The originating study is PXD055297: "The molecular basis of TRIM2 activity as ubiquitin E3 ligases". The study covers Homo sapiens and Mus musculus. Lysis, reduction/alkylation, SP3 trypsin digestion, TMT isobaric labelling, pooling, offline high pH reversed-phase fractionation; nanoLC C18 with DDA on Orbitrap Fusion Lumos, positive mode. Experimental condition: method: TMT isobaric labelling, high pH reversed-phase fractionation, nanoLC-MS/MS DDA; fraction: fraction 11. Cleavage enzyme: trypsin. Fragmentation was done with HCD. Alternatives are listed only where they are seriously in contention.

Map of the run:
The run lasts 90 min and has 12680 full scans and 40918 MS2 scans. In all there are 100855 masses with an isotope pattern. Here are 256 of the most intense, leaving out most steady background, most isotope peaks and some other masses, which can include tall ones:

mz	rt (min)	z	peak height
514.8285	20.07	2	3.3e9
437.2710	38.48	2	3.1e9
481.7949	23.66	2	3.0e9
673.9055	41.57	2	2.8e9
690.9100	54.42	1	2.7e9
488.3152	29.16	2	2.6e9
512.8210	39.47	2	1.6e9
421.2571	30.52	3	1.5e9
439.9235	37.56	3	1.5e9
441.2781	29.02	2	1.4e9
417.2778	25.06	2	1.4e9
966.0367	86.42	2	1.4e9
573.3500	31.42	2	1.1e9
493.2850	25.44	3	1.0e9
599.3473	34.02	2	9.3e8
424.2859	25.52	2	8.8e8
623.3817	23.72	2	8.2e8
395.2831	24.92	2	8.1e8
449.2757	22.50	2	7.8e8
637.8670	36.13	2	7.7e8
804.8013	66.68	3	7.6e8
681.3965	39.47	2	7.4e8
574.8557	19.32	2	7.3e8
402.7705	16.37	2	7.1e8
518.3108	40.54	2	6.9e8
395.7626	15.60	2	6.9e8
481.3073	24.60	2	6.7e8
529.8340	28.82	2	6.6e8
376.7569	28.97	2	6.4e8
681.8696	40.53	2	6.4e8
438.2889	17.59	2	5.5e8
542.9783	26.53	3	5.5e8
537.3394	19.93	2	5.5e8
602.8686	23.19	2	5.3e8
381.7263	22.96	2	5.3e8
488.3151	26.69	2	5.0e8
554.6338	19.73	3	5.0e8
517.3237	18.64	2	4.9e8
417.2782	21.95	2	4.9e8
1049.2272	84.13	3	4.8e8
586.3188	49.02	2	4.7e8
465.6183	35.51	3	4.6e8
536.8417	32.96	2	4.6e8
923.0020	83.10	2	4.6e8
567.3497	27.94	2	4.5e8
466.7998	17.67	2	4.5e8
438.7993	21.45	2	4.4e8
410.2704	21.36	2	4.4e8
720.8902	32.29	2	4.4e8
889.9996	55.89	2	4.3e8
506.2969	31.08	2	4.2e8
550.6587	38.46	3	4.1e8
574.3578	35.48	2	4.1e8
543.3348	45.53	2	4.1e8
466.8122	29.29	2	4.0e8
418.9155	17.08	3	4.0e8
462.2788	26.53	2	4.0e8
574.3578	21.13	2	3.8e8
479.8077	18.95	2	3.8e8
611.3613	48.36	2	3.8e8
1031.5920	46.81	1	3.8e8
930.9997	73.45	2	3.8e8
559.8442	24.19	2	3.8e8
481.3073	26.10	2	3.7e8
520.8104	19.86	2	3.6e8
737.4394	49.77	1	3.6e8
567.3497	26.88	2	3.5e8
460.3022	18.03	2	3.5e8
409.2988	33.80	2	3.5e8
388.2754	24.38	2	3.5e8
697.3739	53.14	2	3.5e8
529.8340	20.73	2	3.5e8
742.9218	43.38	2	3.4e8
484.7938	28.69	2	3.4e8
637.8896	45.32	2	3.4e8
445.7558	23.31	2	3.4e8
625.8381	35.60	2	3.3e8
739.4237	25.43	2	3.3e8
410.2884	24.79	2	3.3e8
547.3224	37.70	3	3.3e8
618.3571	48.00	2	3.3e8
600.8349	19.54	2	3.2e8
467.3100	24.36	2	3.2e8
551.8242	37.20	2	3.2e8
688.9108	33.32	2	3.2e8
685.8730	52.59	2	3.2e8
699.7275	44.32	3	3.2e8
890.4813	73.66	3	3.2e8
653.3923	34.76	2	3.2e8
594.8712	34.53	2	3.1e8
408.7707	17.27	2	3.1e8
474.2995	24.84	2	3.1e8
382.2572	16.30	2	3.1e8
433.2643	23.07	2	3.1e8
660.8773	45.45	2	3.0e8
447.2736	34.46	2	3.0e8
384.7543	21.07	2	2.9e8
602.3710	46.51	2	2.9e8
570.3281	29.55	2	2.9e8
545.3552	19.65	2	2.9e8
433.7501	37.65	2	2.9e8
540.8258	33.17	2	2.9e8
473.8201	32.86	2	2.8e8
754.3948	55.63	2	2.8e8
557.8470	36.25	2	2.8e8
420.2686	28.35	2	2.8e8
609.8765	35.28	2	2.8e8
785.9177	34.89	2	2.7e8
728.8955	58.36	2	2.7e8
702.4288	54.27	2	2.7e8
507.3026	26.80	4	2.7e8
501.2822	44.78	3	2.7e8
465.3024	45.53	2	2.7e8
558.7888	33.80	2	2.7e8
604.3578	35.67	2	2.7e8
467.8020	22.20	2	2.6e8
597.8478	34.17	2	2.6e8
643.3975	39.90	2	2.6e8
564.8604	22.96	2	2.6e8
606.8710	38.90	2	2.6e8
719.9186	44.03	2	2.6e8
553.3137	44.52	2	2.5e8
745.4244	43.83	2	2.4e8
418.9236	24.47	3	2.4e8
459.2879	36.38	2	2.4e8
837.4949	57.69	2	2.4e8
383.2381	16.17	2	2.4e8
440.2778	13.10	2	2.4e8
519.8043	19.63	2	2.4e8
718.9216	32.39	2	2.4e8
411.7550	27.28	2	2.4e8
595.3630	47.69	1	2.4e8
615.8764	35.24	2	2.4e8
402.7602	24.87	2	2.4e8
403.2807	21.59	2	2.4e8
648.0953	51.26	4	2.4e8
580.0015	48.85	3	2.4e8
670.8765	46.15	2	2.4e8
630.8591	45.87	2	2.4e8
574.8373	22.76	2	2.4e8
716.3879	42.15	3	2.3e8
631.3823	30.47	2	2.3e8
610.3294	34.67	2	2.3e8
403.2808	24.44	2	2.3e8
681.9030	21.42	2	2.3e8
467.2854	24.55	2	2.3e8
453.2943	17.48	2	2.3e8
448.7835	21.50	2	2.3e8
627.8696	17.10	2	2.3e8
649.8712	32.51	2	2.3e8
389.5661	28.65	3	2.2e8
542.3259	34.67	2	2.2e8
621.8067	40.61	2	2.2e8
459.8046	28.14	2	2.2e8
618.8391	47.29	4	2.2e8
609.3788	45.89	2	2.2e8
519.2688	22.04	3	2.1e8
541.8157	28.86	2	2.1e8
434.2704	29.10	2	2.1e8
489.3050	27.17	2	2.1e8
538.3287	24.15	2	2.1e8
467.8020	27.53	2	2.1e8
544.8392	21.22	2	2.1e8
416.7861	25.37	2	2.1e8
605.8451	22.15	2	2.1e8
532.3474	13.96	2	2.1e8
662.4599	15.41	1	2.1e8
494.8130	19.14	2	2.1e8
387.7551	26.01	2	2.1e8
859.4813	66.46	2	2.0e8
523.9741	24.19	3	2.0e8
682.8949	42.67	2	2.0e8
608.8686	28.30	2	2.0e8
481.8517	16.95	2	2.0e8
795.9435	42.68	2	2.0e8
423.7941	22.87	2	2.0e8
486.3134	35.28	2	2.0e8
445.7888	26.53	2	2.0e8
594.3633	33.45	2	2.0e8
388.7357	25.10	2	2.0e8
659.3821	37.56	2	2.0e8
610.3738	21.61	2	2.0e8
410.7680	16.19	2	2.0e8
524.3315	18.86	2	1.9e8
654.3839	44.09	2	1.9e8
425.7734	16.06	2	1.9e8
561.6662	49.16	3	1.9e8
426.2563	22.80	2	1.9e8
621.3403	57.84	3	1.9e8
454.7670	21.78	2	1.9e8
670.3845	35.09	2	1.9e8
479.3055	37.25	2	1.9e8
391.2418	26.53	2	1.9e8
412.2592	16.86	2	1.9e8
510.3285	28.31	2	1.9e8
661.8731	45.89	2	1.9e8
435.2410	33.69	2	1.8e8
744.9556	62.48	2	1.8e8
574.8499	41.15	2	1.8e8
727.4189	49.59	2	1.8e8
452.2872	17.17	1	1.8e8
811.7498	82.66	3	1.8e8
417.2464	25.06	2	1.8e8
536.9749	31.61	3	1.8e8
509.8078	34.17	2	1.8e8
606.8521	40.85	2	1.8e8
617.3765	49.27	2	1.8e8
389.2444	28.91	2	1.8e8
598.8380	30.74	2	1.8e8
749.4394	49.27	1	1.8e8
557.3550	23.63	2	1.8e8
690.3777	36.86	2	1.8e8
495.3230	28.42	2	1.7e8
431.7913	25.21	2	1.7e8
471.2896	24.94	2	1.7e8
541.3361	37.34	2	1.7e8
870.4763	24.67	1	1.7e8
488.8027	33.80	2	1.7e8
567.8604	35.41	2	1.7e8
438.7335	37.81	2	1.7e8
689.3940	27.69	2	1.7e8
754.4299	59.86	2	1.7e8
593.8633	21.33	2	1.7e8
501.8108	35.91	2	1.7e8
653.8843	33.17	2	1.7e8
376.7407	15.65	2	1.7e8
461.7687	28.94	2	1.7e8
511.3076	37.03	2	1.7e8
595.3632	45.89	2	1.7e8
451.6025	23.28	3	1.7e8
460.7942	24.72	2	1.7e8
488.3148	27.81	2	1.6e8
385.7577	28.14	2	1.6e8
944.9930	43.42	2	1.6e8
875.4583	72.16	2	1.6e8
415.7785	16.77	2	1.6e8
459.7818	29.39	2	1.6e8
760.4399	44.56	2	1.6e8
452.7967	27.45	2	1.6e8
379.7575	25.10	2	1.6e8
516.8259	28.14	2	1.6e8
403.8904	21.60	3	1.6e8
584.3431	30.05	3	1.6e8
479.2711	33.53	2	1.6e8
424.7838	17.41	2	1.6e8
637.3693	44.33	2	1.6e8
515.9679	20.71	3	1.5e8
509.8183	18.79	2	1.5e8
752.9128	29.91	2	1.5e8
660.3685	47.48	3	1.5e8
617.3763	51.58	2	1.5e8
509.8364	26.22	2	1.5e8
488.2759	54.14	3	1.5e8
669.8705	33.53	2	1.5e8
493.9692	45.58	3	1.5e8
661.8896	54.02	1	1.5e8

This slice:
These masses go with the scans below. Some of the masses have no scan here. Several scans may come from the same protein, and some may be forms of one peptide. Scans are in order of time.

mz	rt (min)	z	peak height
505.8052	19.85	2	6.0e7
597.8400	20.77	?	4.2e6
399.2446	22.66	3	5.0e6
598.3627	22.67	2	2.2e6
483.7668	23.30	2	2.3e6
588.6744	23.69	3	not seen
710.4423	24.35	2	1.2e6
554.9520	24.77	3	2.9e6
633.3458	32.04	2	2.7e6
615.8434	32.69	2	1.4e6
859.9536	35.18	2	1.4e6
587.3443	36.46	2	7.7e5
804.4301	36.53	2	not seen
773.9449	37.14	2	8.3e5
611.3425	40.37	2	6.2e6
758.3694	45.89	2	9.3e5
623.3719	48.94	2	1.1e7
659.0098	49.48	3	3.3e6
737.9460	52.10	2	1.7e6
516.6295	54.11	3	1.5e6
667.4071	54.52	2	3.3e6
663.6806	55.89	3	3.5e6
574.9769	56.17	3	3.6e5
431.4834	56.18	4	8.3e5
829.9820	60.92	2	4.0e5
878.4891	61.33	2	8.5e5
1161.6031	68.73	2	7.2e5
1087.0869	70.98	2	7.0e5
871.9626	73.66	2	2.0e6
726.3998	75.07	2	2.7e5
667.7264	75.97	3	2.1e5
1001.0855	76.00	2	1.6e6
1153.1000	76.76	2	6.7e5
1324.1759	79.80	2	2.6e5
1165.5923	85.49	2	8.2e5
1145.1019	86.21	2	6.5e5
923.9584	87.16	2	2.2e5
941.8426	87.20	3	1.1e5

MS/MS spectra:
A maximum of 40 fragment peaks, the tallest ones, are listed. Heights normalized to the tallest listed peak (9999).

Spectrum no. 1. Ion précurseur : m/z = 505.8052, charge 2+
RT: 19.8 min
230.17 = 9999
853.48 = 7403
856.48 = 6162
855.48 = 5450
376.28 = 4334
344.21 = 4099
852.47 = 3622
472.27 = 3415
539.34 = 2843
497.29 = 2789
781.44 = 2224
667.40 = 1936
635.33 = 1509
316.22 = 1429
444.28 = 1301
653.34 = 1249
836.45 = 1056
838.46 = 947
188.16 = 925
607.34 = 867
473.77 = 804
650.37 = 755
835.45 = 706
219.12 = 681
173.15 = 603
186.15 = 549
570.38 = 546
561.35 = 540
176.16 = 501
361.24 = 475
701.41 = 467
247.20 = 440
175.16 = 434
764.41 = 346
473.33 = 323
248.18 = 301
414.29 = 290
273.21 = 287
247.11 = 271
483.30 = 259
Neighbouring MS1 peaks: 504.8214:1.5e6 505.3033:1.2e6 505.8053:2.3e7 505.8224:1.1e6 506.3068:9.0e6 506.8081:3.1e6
Proposed peptides: none found

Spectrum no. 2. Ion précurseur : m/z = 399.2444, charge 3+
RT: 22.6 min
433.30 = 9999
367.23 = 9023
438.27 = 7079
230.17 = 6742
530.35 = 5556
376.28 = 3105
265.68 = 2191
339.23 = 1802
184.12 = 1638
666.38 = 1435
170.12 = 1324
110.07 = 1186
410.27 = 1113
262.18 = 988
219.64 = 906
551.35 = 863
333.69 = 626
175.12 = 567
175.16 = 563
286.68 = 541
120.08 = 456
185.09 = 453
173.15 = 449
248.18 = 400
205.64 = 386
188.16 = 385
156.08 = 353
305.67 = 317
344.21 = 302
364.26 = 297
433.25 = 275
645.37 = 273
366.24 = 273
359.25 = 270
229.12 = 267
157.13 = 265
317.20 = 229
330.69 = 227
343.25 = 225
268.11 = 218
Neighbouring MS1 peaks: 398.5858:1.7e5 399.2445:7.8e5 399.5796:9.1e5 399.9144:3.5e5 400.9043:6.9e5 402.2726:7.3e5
Proposed peptides:
* [TMT6plex]-HALDPGK[TMT6plex] [99%]
From: Myb/SANT-like DNA-binding domain-containing protein 2 (Msantd2, Q6NZR2)
Labelled peaks:
mz,ion
110.07,Imm-H
184.12,b1²⁺
219.64,b2²⁺
229.12,internal-LD
230.17,intact tag
265.68,y3²⁺
333.69,b4²⁺
339.23,a1
359.25,y1-NH3
367.23,b1
376.28,y1
410.27,a2
433.30,y2
438.27,b2
530.35,y3
551.35,b3
645.37,y4
666.38,b4

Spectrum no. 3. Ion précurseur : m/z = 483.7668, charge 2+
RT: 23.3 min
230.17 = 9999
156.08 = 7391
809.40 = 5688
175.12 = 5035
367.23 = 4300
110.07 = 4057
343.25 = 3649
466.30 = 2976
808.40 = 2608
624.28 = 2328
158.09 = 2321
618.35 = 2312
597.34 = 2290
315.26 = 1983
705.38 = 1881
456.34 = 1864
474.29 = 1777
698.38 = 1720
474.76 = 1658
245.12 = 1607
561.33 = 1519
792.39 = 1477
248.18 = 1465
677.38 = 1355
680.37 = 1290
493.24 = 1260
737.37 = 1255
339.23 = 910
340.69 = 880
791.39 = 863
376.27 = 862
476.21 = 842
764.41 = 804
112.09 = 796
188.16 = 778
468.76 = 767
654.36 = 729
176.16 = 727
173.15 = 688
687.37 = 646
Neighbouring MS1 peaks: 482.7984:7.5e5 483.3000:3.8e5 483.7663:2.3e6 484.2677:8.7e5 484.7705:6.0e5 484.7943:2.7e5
Proposed peptides:
* [TMT6plex]-LMSGSSR [99%]
From: FERM domain-containing protein 5 (Frmd5, Q6P5H6)
Labelled peaks:
mz,ion
112.09,Imm-R-NH3
158.09,y1-NH3
175.12,y1
230.17,intact tag
245.12,y2-NH3
315.26,a1
343.25,b1
474.29,b2
474.76,precursor-H2O²⁺
476.21,y5-NH3
493.24,y5
561.33,b3
618.35,b4
624.28,y6
677.38,a5
687.37,b5-H2O
705.38,b5

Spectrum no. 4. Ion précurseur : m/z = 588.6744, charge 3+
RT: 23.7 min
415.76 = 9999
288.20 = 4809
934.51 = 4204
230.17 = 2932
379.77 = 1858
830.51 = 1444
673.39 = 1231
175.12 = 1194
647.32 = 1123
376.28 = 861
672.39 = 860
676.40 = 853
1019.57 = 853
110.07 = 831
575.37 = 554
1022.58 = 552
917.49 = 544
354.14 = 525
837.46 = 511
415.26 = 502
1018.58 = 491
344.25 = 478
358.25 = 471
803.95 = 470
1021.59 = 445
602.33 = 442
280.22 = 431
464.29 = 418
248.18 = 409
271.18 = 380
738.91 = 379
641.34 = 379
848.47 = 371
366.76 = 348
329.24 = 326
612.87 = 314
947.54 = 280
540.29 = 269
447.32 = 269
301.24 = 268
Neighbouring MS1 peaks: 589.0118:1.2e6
Proposed peptides:
* [TMT6plex]-K[TMT6plex]QDPPVTHDLR [99%]
From: DnaJ homolog subfamily B member 1 (Dnajb1, Q9QYJ3)
Labelled peaks:
mz,ion
110.07,Imm-H
175.12,y1
230.17,intact tag
271.18,y2-NH3
288.20,y2
354.14,internal-THD
358.25,b2²⁺
415.76,b3²⁺
464.29,b4²⁺
540.29,y4
612.87,b7²⁺
641.34,y5
647.32,internal-PPVTHD
738.91,b9²⁺
830.51,b3
837.46,y7
917.49,y8-NH3
934.51,y8

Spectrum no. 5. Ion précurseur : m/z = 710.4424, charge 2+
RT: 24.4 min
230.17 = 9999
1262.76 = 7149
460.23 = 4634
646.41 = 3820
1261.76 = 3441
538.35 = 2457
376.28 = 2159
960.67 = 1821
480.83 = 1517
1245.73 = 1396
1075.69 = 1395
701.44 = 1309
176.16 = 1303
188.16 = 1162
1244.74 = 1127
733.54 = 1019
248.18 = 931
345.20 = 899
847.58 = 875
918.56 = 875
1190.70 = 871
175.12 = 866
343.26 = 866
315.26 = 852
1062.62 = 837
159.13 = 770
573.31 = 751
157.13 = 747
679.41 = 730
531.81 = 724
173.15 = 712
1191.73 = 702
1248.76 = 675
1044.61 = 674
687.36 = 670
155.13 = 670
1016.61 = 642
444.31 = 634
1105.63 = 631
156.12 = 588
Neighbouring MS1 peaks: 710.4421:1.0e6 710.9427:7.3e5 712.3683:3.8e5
Proposed peptides:
* [TMT6plex]-DDIGK[TMT6plex]GK[TMT6plex] [70%]
* [TMT6plex]-DDIGGK[TMT6plex]K[TMT6plex] [5%]
The peaks leave doubt about the order of one residue pair.
From: Selection and upkeep of intraepithelial T-cells protein 6 (Skint6, A7XUZ6) (or a close relative), if the peptide is right
Labelled peaks for the first candidate:
mz,ion
230.17,intact tag
345.20,b1
376.28,y1
460.23,b2
480.83,y5²⁺
538.35,y6²⁺
573.31,b3
701.44,precursor-H2O²⁺
847.58,y4
960.67,y5
1016.61,a6
1044.61,b6
1075.69,y6

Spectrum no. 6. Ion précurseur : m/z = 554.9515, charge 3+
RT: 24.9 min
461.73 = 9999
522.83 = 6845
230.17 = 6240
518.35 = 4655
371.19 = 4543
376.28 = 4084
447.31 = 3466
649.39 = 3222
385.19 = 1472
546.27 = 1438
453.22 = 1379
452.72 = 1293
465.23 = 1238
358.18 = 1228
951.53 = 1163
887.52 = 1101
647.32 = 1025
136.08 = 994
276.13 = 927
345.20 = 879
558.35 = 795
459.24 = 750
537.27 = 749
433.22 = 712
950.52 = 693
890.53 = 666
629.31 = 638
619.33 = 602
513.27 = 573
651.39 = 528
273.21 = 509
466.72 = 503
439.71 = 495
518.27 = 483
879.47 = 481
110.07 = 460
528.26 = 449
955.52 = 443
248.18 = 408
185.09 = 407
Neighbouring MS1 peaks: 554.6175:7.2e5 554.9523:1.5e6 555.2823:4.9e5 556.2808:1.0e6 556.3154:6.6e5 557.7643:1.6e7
Proposed peptides: none found

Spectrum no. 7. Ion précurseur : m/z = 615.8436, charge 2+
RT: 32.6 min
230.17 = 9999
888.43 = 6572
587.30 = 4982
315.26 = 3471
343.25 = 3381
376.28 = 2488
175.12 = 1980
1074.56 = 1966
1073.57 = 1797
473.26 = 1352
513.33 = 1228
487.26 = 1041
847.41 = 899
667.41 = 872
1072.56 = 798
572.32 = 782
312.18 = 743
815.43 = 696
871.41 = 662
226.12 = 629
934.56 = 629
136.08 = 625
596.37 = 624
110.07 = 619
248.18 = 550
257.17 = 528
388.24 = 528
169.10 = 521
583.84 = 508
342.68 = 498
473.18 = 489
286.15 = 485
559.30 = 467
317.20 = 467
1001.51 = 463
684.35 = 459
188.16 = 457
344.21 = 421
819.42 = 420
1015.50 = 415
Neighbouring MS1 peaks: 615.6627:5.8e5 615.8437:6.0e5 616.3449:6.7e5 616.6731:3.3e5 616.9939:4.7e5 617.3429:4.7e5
Proposed peptides:
* [TMT6plex]-IPQSC[Carbamidomethyl]IQR [90%]
From: Neutral amino acid transporter B(0) (Slc1a5, P51912)
Labelled peaks:
mz,ion
175.12,y1
230.17,intact tag
286.15,y2-NH3
315.26,a1
343.25,b1
473.18,internal-PQSC[Carbamidomethyl]
815.43,b5
871.41,y7-NH3
888.43,y7

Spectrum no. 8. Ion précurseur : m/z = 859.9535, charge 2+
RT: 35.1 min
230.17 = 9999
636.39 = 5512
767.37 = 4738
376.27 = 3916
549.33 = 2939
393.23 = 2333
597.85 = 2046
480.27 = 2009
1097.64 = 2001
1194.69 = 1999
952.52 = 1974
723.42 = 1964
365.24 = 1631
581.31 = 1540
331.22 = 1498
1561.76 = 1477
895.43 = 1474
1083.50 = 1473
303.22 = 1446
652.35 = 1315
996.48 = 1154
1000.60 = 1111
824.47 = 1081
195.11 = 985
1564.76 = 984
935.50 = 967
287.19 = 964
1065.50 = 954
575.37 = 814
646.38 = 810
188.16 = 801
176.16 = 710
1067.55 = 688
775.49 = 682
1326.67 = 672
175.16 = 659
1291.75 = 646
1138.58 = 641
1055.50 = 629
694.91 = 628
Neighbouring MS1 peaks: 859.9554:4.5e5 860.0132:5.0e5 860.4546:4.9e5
Proposed peptides:
* [TMT6plex]-YSTADQTSPYK[TMT6plex] [99%]
From: Serine-rich coiled-coil domain-containing protein 1 (Ccser1, Q8C0C4)
Labelled peaks:
mz,ion
230.17,intact tag
365.24,a1
376.27,y1
393.23,b1
480.27,b2
581.31,b3
636.39,y3
652.35,b4
723.42,y4
767.37,b5
824.47,y5
895.43,b6
935.50,y6-NH3
952.52,y6
996.48,b7
1065.50,b8-H2O
1067.55,y7
1083.50,b8
1138.58,y8
1326.67,y10

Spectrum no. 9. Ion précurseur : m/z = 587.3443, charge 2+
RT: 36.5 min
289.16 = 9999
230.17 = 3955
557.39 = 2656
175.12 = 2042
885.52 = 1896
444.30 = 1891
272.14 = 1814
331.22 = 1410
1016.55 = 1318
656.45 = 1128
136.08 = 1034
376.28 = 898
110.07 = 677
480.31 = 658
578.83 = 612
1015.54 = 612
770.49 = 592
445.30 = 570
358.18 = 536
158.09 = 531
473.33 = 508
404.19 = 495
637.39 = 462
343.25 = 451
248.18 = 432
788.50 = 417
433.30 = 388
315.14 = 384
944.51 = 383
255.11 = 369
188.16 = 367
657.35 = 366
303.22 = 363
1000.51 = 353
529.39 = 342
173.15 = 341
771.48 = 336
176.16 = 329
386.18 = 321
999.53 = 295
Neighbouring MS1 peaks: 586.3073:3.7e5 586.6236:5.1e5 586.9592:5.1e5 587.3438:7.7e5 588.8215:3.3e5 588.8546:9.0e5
Proposed peptides:
* [TMT6plex]-TLLVNN[Deamidated]NR [99%]
From: U2 small nuclear ribonucleoprotein A' (Snrpa1, P57784)
Labelled peaks:
mz,ion
158.09,y1-NH3
175.12,y1
230.17,intact tag
272.14,y2-NH3
289.16,y2
303.22,a1
331.22,b1
386.18,y3-H2O
404.19,y3
444.30,b2
529.39,a3
557.39,b3
578.83,precursor-NH3²⁺
656.45,b4
885.52,b6

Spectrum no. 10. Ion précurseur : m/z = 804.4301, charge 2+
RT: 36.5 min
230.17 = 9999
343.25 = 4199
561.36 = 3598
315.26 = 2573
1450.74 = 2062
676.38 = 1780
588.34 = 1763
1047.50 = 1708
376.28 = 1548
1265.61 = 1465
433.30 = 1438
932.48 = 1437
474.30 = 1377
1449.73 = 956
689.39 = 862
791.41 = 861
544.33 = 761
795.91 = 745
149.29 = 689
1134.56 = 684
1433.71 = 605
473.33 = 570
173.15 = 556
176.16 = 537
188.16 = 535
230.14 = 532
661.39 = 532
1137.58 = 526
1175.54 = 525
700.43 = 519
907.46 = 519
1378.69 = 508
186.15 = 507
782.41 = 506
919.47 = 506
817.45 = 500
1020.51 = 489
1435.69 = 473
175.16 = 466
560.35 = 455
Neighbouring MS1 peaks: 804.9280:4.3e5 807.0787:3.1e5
Proposed peptides:
* [TMT6plex]-LMNTQDDQGK[TMT6plex] [99%]
From: TELO2-interacting protein 1 homolog (Tti1, Q91V83)
Labelled peaks:
mz,ion
230.17,intact tag
315.26,a1
343.25,b1
376.28,y1
433.30,y2
474.30,b2
544.33,y3-NH3
560.35,a3
561.36,y3
588.34,b3
676.38,y4
689.39,b4
791.41,y5
795.91,precursor-NH3²⁺
817.45,b5
919.47,y6
932.48,b6
1020.51,y7
1047.50,b7
1134.56,y8
1175.54,b8
1265.61,y9

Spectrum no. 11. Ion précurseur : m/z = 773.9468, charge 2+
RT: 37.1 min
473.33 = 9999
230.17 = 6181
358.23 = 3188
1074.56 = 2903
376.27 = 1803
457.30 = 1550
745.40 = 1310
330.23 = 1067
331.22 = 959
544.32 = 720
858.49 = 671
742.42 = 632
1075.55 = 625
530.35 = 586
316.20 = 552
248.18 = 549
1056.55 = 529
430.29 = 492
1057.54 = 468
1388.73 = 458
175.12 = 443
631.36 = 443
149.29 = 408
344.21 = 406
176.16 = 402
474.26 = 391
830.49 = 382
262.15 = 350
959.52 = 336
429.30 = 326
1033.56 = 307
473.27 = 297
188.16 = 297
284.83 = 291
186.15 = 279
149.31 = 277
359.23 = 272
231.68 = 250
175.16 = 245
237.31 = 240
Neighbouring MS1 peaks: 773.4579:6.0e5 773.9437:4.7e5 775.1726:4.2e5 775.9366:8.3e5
Proposed peptides:
* [TMT6plex]-QVSSNLTDPK[TMT6plex] [99%]
From: Spatacsin (Spg11, Q3UHA3)
Labelled peaks:
mz,ion
230.17,intact tag
330.23,a1
358.23,b1
376.27,y1
429.30,a2
457.30,b2
473.33,y2
544.32,b3
631.36,b4
745.40,b5
830.49,a6
858.49,b6
1056.55,b8-H2O
1057.54,b8-NH3
1074.56,b8

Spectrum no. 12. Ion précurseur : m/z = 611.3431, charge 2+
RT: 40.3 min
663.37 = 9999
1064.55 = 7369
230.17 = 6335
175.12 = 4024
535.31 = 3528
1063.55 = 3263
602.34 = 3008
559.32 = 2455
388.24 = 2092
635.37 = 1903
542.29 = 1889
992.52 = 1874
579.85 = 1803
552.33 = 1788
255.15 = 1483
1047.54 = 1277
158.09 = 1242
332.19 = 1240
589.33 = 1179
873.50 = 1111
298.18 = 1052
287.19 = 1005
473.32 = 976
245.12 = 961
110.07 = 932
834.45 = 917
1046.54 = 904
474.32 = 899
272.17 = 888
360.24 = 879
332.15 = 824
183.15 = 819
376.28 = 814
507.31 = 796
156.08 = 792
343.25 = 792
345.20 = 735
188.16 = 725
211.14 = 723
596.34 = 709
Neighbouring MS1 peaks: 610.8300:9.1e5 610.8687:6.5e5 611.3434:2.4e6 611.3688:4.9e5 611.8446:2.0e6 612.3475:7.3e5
Proposed peptides:
* [TMT6plex]-GTFQPLSSR [99%]
From: WD repeat-containing protein 46 (Wdr46, Q9Z0H1)
Labelled peaks:
mz,ion
158.09,y1-NH3
175.12,y1
183.15,internal-PL-CO
211.14,internal-PL
230.17,intact tag
245.12,y2-NH3
287.19,b1
298.18,internal-PLS
332.15,y3-NH3
360.24,a2
388.24,b2
507.31,a3
535.31,b3
542.29,y5-NH3
559.32,y5
602.34,precursor-H2O²⁺
635.37,a4
663.37,b4
834.45,y7
873.50,b6

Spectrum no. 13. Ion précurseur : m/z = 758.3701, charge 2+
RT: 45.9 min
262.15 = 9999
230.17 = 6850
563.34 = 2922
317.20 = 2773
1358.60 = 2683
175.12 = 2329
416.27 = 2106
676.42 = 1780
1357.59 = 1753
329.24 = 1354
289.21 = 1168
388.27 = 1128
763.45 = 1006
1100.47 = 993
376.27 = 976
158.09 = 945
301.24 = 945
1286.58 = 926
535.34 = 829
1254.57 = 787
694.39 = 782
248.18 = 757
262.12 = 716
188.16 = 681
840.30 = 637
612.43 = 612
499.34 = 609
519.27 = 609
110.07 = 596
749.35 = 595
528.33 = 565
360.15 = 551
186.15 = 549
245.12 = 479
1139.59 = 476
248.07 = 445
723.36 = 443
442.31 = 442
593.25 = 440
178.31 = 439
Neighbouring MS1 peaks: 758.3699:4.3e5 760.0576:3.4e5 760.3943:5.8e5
Proposed peptides:
* [TMT6plex]-SVFLSC[Carbamidomethyl]SEDSR [99%]
From: Methylosome protein WDR77 (Wdr77, Q99J09)
Labelled peaks:
mz,ion
158.09,y1-NH3
175.12,y1
230.17,intact tag
245.12,y2-NH3
248.07,internal-SC[Carbamidomethyl]
262.15,y2
289.21,a1
317.20,b1
360.15,y3-NH3
388.27,a2
416.27,b2
535.34,a3
563.34,b3
593.25,y5
676.42,b4
749.35,precursor-H2O²⁺
763.45,b5
840.30,y7
1100.47,y9
1254.57,b9

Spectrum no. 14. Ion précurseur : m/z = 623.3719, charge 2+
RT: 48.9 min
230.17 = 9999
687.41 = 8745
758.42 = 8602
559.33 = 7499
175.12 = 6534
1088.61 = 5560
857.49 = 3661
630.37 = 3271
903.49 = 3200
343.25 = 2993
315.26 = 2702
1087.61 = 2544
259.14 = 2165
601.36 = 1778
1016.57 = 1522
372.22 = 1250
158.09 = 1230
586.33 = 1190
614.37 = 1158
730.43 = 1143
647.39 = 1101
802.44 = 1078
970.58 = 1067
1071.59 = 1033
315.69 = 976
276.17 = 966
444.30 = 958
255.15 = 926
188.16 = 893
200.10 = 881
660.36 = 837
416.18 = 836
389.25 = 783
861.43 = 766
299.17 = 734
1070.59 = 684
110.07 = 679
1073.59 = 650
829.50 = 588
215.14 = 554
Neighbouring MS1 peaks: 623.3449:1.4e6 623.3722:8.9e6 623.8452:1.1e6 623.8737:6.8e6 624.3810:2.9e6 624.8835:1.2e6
Proposed peptides:
* [TMT6plex]-LTDAQVLTR [99%]
From: Replication factor C subunit 2 (Rfc2, Q9WUK4)
Labelled peaks:
mz,ion
158.09,y1-NH3
175.12,y1
200.10,internal-AQ
215.14,internal-LT
230.17,intact tag
259.14,y2-NH3
276.17,y2
299.17,internal-AQV
315.26,a1
343.25,b1
372.22,y3-NH3
389.25,y3
416.18,internal-TDAQ
444.30,b2
559.33,b3
614.37,precursor-H2O²⁺
630.37,b4
687.41,y6
730.43,a5
758.42,b5
802.44,y7
829.50,a6
857.49,b6
903.49,y8
970.58,b7

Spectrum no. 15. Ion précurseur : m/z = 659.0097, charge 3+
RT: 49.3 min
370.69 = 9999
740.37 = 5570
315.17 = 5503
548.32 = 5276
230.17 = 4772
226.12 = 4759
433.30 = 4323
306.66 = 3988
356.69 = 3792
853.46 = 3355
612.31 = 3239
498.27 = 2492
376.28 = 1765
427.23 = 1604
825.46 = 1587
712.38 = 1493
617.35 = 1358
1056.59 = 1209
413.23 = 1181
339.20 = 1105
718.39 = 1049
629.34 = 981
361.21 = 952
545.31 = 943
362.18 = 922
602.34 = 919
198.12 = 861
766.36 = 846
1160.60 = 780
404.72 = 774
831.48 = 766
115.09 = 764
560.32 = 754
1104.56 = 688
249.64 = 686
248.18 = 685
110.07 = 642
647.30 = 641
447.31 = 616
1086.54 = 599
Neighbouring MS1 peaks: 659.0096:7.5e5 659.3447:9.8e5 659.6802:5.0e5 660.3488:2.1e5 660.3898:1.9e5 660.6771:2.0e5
Proposed peptides: unknown

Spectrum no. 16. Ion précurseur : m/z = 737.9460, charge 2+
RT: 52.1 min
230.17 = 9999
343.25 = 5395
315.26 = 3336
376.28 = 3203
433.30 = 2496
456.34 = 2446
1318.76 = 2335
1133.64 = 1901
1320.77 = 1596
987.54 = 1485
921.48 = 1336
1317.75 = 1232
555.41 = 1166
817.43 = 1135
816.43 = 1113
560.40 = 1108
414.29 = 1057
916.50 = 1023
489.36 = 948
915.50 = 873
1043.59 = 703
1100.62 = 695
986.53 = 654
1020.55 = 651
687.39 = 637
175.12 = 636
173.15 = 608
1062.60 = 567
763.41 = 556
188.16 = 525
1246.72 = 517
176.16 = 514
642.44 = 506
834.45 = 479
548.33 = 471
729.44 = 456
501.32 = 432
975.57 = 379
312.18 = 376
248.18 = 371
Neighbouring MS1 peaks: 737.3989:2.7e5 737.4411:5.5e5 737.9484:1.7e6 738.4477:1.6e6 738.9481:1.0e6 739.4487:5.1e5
Proposed peptides:
* [TMT6plex]-IASGEEVAIK[TMT6plex] [99%]
From: Casein kinase I isoform epsilon (Csnk1e, Q9JMK2)
Labelled peaks:
mz,ion
230.17,intact tag
315.26,a1
343.25,b1
376.28,y1
414.29,b2
489.36,y2
501.32,b3
560.40,y3
642.44,y4-NH3
687.39,b5
729.44,precursor-NH3²⁺
816.43,b6
817.43,b6+i
915.50,b7
986.53,b8
1043.59,y8-H2O

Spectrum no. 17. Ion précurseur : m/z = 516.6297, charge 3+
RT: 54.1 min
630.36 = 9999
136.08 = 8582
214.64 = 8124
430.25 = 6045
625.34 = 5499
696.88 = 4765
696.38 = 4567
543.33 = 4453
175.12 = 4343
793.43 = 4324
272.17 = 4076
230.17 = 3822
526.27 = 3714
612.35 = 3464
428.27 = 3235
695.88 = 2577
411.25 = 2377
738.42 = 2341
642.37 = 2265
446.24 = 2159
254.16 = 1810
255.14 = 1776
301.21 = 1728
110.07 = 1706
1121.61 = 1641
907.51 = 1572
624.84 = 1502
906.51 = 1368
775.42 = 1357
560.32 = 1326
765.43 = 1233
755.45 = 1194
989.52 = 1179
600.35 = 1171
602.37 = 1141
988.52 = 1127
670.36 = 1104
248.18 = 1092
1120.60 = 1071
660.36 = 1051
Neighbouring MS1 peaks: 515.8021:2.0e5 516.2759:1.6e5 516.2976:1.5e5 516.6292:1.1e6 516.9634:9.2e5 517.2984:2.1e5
Proposed peptides:
* [TMT6plex]-AELSYLVDRPR [99%]
From: Protocadherin-10 (PCDH10, Q9P2E7, Homo sapiens)
Labelled peaks:
mz,ion
136.08,Imm-Y
175.12,y1
214.64,y3²⁺
230.17,intact tag
254.16,y2-H2O
255.14,y2-NH3
272.17,y2
301.21,b1
411.25,y3-NH3
428.27,y3
430.25,b2
526.27,y4-NH3
543.33,b3
602.37,a4
612.35,b4-H2O
625.34,y5-NH3
630.36,b4
642.37,y5
738.42,y6-NH3
755.45,y6
765.43,a5
775.42,b5-H2O
793.43,b5
906.51,b6
907.51,b6+i
988.52,y8-NH3
989.52,y8-NH3+i
1120.60,b8

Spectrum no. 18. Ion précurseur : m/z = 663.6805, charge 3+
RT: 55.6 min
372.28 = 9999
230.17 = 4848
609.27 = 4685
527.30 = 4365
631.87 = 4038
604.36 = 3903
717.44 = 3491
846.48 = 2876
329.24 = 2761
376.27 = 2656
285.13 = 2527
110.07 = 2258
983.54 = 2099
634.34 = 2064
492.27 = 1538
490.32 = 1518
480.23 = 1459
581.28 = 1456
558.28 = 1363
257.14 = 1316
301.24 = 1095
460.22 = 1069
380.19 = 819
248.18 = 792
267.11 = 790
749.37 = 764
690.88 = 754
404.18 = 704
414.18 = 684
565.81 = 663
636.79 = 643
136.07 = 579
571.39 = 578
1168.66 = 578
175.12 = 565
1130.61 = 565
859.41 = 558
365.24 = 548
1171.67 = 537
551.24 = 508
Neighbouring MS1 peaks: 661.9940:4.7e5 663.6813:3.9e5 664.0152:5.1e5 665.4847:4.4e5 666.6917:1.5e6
Proposed peptides:
* [TMT6plex]-VC[Trioxidation]EIHFHEINNK[TMT6plex] [90%]
From: RNA-binding protein Musashi homolog 1 (Msi1, Q61474) (or a close relative)
Labelled peaks:
mz,ion
110.07,Imm-H
230.17,intact tag
257.14,internal-HF-CO
267.11,internal-HE
285.13,internal-HF
301.24,a1
329.24,b1
376.27,y1
380.19,internal-EIH
480.23,b2
490.32,y2
492.27,y6²⁺
551.24,internal-HFHE
565.81,y7²⁺
581.28,a3
604.36,y3
609.27,b3
634.34,y8²⁺
636.79,b8²⁺
690.88,y9²⁺
717.44,y4
846.48,y5
859.41,b5
983.54,y6
1130.61,y7

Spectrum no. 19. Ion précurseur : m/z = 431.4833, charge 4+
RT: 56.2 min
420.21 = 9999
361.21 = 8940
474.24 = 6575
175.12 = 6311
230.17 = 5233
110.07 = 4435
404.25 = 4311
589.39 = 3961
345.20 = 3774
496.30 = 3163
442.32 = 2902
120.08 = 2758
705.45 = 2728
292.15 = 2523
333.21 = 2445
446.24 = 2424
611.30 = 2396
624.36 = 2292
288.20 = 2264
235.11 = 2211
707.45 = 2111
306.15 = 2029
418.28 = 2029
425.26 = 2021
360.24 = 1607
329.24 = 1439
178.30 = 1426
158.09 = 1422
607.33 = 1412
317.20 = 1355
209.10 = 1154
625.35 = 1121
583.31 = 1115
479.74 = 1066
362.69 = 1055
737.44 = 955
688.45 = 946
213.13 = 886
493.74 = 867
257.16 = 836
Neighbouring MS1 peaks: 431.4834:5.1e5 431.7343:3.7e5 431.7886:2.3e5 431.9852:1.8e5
Proposed peptides:
* [TMT6plex]-DEHLDFIQAHLR [99%]
From: Cytoplasmic dynein 1 light intermediate chain 2 (Dync1li2, Q6PDL0)
Labelled peaks:
mz,ion
110.07,Imm-H
120.08,Imm-F
158.09,y1-NH3
175.12,y1
209.10,internal-AH
213.13,y3²⁺
230.17,intact tag
288.20,y2
306.15,b3²⁺
317.20,a1
345.20,b1
362.69,b4²⁺
420.21,b5²⁺
425.26,y3
446.24,a2
474.24,b2
493.74,b6²⁺
496.30,y4
583.31,a3
607.33,y5-NH3
611.30,b3
624.36,y5
625.35,y10²⁺
737.44,y6

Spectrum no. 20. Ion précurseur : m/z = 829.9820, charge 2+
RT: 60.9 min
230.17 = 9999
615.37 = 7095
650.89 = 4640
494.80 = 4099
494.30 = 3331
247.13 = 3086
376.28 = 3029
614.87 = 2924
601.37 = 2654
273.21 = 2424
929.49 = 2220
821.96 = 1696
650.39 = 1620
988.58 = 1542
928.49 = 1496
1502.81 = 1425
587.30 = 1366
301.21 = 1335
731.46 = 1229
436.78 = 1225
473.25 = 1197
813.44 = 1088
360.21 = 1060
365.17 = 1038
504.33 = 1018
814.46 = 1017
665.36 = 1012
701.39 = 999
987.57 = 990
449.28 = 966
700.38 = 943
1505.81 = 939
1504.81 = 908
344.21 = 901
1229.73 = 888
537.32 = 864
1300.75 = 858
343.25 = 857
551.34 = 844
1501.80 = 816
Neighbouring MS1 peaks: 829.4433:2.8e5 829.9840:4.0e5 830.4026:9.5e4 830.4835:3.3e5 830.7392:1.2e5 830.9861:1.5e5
Proposed peptides:
* [TMT6plex]-NENLLDLNQK[TMT6plex] [90%]
From: Bridge-like lipid transfer protein family member 2 (Bltp2, Q5SYL3)
Labelled peaks:
mz,ion
230.17,intact tag
344.21,b1
376.28,y1
473.25,b2
504.33,y2
587.30,b3
700.38,b4
731.46,y4
928.49,b6

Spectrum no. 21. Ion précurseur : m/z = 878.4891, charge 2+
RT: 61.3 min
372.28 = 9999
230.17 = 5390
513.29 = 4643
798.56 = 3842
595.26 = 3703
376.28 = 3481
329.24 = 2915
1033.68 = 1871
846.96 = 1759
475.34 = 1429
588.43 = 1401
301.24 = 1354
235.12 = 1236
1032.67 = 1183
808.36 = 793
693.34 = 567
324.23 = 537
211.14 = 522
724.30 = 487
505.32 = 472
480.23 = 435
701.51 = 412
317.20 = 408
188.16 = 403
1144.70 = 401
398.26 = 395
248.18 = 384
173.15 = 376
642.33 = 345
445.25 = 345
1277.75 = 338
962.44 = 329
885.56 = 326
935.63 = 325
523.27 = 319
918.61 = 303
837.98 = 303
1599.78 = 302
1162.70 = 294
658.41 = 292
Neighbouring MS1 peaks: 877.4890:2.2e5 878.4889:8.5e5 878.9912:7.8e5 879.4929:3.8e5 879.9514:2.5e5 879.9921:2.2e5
Proposed peptides:
* [TMT6plex]-VC[Trioxidation]DEPHPLLVK[TMT6plex] [90%]
From: Replication factor C subunit 2 (Rfc2, Q9WUK4)
Labelled peaks:
mz,ion
230.17,intact tag
301.24,a1
324.23,internal-PLL
329.24,b1
376.28,y1
445.25,internal-PHPL
475.34,y2
480.23,b2
588.43,y3
595.26,b3
701.51,y4
724.30,b4
798.56,y5
935.63,y6
1032.67,y7
1144.70,y8-NH3

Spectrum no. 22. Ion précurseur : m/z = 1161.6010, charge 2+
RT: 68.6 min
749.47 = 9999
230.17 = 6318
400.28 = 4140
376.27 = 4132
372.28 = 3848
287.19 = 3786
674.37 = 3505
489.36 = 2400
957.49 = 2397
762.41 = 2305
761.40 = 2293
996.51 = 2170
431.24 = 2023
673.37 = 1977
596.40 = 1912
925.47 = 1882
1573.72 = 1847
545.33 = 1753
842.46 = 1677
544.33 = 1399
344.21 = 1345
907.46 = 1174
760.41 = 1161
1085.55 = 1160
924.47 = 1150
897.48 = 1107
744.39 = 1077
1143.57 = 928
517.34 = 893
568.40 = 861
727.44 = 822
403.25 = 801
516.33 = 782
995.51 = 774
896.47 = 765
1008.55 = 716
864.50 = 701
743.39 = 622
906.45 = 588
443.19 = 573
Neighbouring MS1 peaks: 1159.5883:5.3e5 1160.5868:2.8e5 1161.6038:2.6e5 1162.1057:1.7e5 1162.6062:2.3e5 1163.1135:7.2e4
Proposed peptides:
* [TMT6plex]-GLPVMDDQTQGSDPYIK[TMT6plex] [99%]
From: Synaptotagmin-11 (Syt11, Q9R0N3)
Labelled peaks:
mz,ion
230.17,intact tag
287.19,b1
372.28,a2
376.27,y1
400.28,b2
443.19,internal-PVMD
489.36,y2
568.40,a4
596.40,b4
727.44,b5
749.47,y4
842.46,b6
864.50,y5
957.49,b7
1008.55,y7
1085.55,b8
1573.72,b13

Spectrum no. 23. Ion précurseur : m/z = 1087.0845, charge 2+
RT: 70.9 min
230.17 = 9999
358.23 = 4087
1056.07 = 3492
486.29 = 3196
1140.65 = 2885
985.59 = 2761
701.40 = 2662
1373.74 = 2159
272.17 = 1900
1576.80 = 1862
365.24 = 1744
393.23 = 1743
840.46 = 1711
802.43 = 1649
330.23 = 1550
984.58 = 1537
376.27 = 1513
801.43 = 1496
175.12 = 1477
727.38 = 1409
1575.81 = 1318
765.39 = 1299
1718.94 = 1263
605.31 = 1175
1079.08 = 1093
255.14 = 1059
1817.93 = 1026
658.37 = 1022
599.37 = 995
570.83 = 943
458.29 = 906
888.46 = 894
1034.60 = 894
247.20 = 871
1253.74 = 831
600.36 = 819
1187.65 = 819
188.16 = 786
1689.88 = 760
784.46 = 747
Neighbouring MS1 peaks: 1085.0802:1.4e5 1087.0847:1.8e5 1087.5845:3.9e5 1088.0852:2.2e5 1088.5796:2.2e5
Proposed peptides:
* [TMT6plex]-QQLSDSVSDTVALSAAVPR [99%]
From: Phosphofurin acidic cluster sorting protein 2 (Pacs2, Q3V3Q7)
Labelled peaks:
mz,ion
175.12,y1
230.17,intact tag
255.14,y2-NH3
272.17,y2
330.23,a1
358.23,b1
458.29,a2
486.29,b2
599.37,b3
784.46,y8
801.43,b5
888.46,b6
984.58,y10

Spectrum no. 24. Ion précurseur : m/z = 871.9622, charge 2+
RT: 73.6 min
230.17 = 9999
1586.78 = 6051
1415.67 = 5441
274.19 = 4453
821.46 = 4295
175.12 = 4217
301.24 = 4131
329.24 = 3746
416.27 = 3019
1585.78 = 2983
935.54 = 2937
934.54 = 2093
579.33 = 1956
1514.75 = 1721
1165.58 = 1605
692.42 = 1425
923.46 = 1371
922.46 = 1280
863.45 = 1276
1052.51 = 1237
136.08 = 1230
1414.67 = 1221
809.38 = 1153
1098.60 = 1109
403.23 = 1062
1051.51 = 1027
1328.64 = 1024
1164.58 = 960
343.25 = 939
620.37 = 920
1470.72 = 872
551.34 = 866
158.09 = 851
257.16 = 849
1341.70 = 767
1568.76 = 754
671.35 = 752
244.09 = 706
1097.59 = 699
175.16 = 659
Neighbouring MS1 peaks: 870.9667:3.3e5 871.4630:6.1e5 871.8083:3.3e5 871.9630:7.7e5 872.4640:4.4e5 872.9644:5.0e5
Proposed peptides:
* [TMT6plex]-VSYLEIYNEEVR [99%]
From: Kinesin-like protein KIF3A (Kif3a, P28741)
Labelled peaks:
mz,ion
136.08,Imm-Y
158.09,y1-NH3
175.12,y1
230.17,intact tag
244.09,internal-NE
257.16,y2-NH3
274.19,y2
301.24,a1
329.24,b1
403.23,y3
416.27,b2
551.34,a3
579.33,b3
692.42,b4
809.38,y6
821.46,b5
863.45,precursor-NH3²⁺
922.46,y7
923.46,y7+i
934.54,b6
1051.51,y8
1052.51,y8+i
1164.58,y9
1414.67,y11

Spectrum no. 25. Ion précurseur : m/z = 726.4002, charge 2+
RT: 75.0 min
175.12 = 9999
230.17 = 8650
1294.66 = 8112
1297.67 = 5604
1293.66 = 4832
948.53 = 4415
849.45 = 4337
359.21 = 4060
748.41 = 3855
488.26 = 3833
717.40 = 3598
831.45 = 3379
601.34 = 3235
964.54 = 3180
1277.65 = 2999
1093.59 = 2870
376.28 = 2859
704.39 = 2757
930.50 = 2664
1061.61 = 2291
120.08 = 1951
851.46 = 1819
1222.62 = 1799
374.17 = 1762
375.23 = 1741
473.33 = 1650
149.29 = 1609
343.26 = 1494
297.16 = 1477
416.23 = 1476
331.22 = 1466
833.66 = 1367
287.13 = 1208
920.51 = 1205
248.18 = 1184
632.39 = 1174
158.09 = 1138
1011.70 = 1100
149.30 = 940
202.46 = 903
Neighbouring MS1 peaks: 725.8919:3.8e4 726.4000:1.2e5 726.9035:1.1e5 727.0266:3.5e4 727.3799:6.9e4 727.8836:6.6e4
Proposed peptides:
* [TMT6plex]-EELFTVISER [99%]
From: LEK1 (Cenpf, Q155P7)
Labelled peaks:
mz,ion
120.08,Imm-F
158.09,y1-NH3
175.12,y1
230.17,intact tag
287.13,y2-NH3
331.22,a1
359.21,b1
374.17,y3-NH3
488.26,b2
601.34,b3
704.39,y6
717.40,precursor-H2O²⁺
748.41,b4
831.45,b5-H2O
849.45,b5
851.46,y7
930.50,b6-H2O
948.53,b6
964.54,y8
1061.61,b7
1093.59,y9

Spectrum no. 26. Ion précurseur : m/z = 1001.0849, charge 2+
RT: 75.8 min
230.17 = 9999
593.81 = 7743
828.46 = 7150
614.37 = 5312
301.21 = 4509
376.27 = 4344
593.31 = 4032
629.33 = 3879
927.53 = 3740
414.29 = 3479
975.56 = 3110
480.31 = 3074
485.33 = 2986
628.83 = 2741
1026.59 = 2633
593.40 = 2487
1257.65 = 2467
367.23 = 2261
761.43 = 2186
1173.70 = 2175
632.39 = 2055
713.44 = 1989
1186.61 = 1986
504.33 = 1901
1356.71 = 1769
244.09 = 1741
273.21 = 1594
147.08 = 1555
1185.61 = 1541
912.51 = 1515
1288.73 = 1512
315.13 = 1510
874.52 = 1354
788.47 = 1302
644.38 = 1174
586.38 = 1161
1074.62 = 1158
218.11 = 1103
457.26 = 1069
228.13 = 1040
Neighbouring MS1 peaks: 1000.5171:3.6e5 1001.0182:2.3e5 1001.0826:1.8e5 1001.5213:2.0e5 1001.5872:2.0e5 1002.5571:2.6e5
Proposed peptides:
* [TMT6plex]-ALAEVDVVTLEQQK[TMT6plex] [99%]
From: WD repeat-containing protein 46 (Wdr46, Q9Z0H1)
Labelled peaks:
mz,ion
230.17,intact tag
273.21,a1
301.21,b1
376.27,y1
414.29,b2
485.33,b3
504.33,y2
586.38,a4
614.37,b4
632.39,y3
713.44,b5
761.43,y4
828.46,b6
874.52,y5
927.53,b7
975.56,y6
1026.59,b8
1074.62,y7
1173.70,y8
1288.73,y9

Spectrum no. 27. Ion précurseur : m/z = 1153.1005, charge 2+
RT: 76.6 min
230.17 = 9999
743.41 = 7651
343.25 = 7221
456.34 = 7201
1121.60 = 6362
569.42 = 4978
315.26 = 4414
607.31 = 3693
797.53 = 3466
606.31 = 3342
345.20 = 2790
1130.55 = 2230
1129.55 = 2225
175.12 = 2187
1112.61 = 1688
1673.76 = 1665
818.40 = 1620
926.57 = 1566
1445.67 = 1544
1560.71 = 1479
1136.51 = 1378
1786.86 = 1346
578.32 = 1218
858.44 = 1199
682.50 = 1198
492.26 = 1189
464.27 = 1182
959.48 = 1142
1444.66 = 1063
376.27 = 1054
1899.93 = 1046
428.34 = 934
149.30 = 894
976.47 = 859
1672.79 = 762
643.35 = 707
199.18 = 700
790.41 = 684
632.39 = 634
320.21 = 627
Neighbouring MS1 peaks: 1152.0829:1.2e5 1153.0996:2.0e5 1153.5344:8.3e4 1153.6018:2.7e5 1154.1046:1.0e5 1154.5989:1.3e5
Proposed peptides:
* [TMT6plex]-IIILDEADSM[Oxidation]TDGAQQALR [99%]
From: Replication factor C subunit 2 (Rfc2, Q9WUK4)
Labelled peaks:
mz,ion
175.12,y1
230.17,intact tag
315.26,a1
343.25,b1
428.34,a2
456.34,b2
569.42,b3
682.50,b4
743.41,y7
797.53,b5
858.44,y8
926.57,b6
959.48,y9
1129.55,y11-CH4SO
1130.55,y11-CH4SO+i
1444.66,y14-CH4SO
1445.67,y14-CH4SO+i

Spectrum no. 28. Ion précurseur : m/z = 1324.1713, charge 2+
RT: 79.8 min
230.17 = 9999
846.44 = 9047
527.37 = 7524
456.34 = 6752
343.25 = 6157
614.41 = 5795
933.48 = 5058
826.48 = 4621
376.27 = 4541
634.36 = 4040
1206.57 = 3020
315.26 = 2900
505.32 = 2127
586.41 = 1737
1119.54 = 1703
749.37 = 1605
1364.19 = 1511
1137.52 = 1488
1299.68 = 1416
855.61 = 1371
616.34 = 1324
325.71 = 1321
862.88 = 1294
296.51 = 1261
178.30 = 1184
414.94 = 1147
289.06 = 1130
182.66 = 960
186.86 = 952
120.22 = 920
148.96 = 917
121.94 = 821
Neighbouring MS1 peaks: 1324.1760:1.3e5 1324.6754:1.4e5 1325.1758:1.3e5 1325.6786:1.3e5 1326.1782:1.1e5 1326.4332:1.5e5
Proposed peptides:
* [TMT6plex]-LLASPDASTLENSWSPDEEK[TMT6plex] [90%]
From: V-type proton ATPase subunit a (Tcirg1, Q91W06)
Labelled peaks:
mz,ion
230.17,intact tag
315.26,a1
343.25,b1
376.27,y1
456.34,b2
505.32,y2
527.37,b3
586.41,a4
614.41,b4
634.36,y3
826.48,b6
846.44,y5
933.48,y6
1206.57,y8

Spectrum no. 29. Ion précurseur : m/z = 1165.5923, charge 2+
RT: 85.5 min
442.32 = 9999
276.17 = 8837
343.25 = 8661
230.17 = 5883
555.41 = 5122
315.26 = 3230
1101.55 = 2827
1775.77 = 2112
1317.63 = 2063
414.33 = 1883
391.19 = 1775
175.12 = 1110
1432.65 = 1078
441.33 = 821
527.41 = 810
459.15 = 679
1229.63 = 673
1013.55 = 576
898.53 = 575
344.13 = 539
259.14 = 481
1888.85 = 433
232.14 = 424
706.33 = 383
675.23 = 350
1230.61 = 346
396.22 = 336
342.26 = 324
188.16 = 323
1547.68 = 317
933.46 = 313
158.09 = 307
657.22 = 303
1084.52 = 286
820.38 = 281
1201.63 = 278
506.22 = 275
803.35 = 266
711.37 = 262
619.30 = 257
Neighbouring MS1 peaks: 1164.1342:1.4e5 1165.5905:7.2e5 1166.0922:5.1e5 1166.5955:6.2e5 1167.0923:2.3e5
Proposed peptides:
* [TMT6plex]-LVLPMDDSEPALNSLDDTR [99%]
From: Sodium/hydrogen exchanger 6 (Slc9a6, A1L3P4)
Labelled peaks:
mz,ion
158.09,y1-NH3
175.12,y1
230.17,intact tag
259.14,y2-NH3
276.17,y2
315.26,a1
343.25,b1
344.13,internal-PMD
391.19,y3
396.22,internal-PALN
414.33,a2
442.32,b2
459.15,internal-PMDD
506.22,y4
527.41,a3
555.41,b3
619.30,y5
675.23,internal-PMDDSE
706.33,y6
803.35,y7-NH3
820.38,y7
898.53,b6
933.46,y8
1013.55,b7
1084.52,y10-NH3
1101.55,y10
1201.63,a9
1229.63,b9
1317.63,y12
1432.65,y13
1547.68,y14
1775.77,y16
1888.85,y17

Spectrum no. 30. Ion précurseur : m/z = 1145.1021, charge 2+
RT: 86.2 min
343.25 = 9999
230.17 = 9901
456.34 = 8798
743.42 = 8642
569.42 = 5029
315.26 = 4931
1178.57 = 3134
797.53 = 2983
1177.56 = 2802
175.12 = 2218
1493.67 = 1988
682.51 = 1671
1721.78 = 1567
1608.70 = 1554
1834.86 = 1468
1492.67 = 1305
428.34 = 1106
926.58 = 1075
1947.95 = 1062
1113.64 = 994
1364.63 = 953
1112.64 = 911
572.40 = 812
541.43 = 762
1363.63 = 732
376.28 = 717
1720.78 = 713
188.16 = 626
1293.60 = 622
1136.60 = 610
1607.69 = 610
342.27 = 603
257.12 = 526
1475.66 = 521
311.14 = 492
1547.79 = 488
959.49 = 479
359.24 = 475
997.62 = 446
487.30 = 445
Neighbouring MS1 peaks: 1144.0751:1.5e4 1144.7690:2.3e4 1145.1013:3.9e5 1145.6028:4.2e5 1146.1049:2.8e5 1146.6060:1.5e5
Relative to scan 27, the neutral mass is about 16.00 Da lighter. Shared peaks include that scan's b2, b3, b4, b5, b6, y1, y7 and y9.
Proposed peptides:
* [TMT6plex]-IIILDEADSMTDGAQQALR [99%]
From: Replication factor C subunit 2 (Rfc2, Q9WUK4)
Labelled peaks:
mz,ion
175.12,y1
230.17,intact tag
257.12,internal-QQ
315.26,a1
343.25,b1
359.24,y3
428.34,a2
456.34,b2
487.30,y4
541.43,a3
569.42,b3
682.51,b4
743.42,y7
797.53,b5
926.58,b6
959.49,y9
997.62,b7
1112.64,b8
1113.64,b8+i
1136.60,precursor-NH3²⁺
1177.56,y11
1178.57,y11+i
1363.63,y13
1364.63,y13+i
1492.67,y14
1493.67,y14+i
1607.69,y15
1720.78,y16

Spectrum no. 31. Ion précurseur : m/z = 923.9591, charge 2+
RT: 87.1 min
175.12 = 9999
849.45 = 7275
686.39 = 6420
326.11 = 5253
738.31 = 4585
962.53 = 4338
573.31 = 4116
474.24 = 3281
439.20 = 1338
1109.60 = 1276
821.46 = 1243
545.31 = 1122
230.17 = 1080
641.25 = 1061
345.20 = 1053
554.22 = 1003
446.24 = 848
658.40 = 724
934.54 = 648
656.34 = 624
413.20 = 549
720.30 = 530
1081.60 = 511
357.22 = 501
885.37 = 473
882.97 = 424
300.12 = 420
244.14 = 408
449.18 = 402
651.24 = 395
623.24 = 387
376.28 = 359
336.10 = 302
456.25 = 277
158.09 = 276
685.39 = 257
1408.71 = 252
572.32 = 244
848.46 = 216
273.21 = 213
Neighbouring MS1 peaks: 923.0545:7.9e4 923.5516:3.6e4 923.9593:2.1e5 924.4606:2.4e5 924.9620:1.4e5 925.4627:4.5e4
Proposed peptides:
* [TMT6plex]-DEVLYLFPSDLC[Trioxidation]R [90%]
From: Lysosome membrane protein 2 (Scarb2, O35114)
Labelled peaks:
mz,ion
158.09,y1-NH3
175.12,y1
230.17,intact tag
300.12,internal-PSD
326.11,y2
345.20,b1
413.20,internal-PSDL
439.20,y3
446.24,a2
474.24,b2
545.31,a3
554.22,y4
573.31,b3
623.24,y5-H2O
641.25,y5
658.40,a4
686.39,b4
720.30,y6-H2O
738.31,y6
821.46,a5
849.45,b5
885.37,y7
934.54,a6
962.53,b6
1081.60,a7
1109.60,b7
1408.71,b10

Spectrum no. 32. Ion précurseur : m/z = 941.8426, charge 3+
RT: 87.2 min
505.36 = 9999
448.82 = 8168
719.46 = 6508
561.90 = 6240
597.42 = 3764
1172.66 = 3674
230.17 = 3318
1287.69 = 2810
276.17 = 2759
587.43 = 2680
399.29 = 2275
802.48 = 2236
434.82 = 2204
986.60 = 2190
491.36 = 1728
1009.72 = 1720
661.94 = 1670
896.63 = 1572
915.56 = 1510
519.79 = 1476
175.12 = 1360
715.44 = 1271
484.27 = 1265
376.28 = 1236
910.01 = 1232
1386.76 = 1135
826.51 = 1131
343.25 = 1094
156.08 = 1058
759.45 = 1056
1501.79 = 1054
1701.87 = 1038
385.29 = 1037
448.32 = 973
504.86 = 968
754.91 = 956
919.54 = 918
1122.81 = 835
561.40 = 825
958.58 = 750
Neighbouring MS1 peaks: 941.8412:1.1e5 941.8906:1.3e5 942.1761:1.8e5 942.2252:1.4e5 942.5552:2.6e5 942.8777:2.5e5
Proposed peptides:
* [TMT6plex]-ITLSDFTEPEELLDK[TMT6plex]ELDTR as its M+1 isotope [60%]
From: VPS10 domain-containing receptor SorCS3 (Sorcs3, Q8VI51), if the peptide is right
Labelled peaks:
mz,ion
175.12,y1
230.17,intact tag
276.17,y2
343.25,b1
759.45,b5

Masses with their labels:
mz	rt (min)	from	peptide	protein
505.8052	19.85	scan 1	unknown	-
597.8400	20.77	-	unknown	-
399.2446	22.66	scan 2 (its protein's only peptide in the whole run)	[TMT6plex]-HALDPGK[TMT6plex]	Msantd2 (rests on one peptide)
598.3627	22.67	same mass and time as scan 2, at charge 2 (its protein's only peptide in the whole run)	[TMT6plex]-HALDPGK[TMT6plex]	Msantd2 (rests on one peptide)
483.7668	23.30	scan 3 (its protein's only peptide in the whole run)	[TMT6plex]-LMSGSSR	Frmd5 (rests on one peptide)
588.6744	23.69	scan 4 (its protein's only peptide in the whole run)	[TMT6plex]-K[TMT6plex]QDPPVTHDLR	Dnajb1 (rests on one peptide)
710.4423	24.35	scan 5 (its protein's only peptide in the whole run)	[TMT6plex]-DDIGK[TMT6plex]GK[TMT6plex] (uncertain)	Skint6 (or a close relative), if the peptide is right (rests on one peptide)
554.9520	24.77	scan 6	unknown	-
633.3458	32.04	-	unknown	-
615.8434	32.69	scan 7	[TMT6plex]-IPQSC[Carbamidomethyl]IQR	Slc1a5
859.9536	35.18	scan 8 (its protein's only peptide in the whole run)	[TMT6plex]-YSTADQTSPYK[TMT6plex]	Ccser1 (rests on one peptide)
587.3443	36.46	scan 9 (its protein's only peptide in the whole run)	[TMT6plex]-TLLVNN[Deamidated]NR	Snrpa1 (rests on one peptide)
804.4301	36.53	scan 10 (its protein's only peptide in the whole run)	[TMT6plex]-LMNTQDDQGK[TMT6plex]	Tti1 (rests on one peptide)
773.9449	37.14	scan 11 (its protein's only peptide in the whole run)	[TMT6plex]-QVSSNLTDPK[TMT6plex]	Spg11 (rests on one peptide)
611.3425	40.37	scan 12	[TMT6plex]-GTFQPLSSR	Wdr46
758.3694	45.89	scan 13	[TMT6plex]-SVFLSC[Carbamidomethyl]SEDSR	Wdr77
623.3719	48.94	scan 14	[TMT6plex]-LTDAQVLTR	Rfc2
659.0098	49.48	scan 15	unknown	-
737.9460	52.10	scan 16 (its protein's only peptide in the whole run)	[TMT6plex]-IASGEEVAIK[TMT6plex]	Csnk1e (rests on one peptide)
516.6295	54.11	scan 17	[TMT6plex]-AELSYLVDRPR	PCDH10
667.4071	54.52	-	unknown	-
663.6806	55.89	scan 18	[TMT6plex]-VC[Trioxidation]EIHFHEINNK[TMT6plex]	Msi1 (or a close relative)
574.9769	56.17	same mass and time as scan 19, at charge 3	[TMT6plex]-DEHLDFIQAHLR	Dync1li2
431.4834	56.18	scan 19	[TMT6plex]-DEHLDFIQAHLR	Dync1li2
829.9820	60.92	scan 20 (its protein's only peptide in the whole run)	[TMT6plex]-NENLLDLNQK[TMT6plex]	Bltp2 (rests on one peptide)
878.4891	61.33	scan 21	[TMT6plex]-VC[Trioxidation]DEPHPLLVK[TMT6plex]	Rfc2
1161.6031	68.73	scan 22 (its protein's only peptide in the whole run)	[TMT6plex]-GLPVMDDQTQGSDPYIK[TMT6plex]	Syt11 (rests on one peptide)
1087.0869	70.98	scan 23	[TMT6plex]-QQLSDSVSDTVALSAAVPR	Pacs2
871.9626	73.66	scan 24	[TMT6plex]-VSYLEIYNEEVR	Kif3a
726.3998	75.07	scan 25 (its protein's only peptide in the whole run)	[TMT6plex]-EELFTVISER	Cenpf (rests on one peptide)
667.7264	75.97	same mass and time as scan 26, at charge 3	[TMT6plex]-ALAEVDVVTLEQQK[TMT6plex]	Wdr46
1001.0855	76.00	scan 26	[TMT6plex]-ALAEVDVVTLEQQK[TMT6plex]	Wdr46
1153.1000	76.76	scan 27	[TMT6plex]-IIILDEADSM[Oxidation]TDGAQQALR	Rfc2
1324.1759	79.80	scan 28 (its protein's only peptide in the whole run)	[TMT6plex]-LLASPDASTLENSWSPDEEK[TMT6plex]	Tcirg1 (rests on one peptide)
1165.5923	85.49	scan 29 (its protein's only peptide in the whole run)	[TMT6plex]-LVLPMDDSEPALNSLDDTR	Slc9a6 (rests on one peptide)
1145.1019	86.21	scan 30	[TMT6plex]-IIILDEADSMTDGAQQALR	Rfc2
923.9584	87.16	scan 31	[TMT6plex]-DEVLYLFPSDLC[Trioxidation]R	Scarb2
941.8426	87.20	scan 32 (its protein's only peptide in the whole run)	[TMT6plex]-ITLSDFTEPEELLDK[TMT6plex]ELDTR as its M+1 isotope (uncertain)	Sorcs3, if the peptide is right (rests on one peptide)

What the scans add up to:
- Scans 12 and 26: 2 peptides of WD repeat-containing protein 46 (Wdr46, Q9Z0H1). These scans cover residues 389-397 and 519-532 of its 622 residues.
- Scans 14, 21, 27 and 30: 3 peptides of Replication factor C subunit 2 (Rfc2, Q9WUK4). These scans cover residues 132-150, 188-196 and 249-259 of its 349 residues.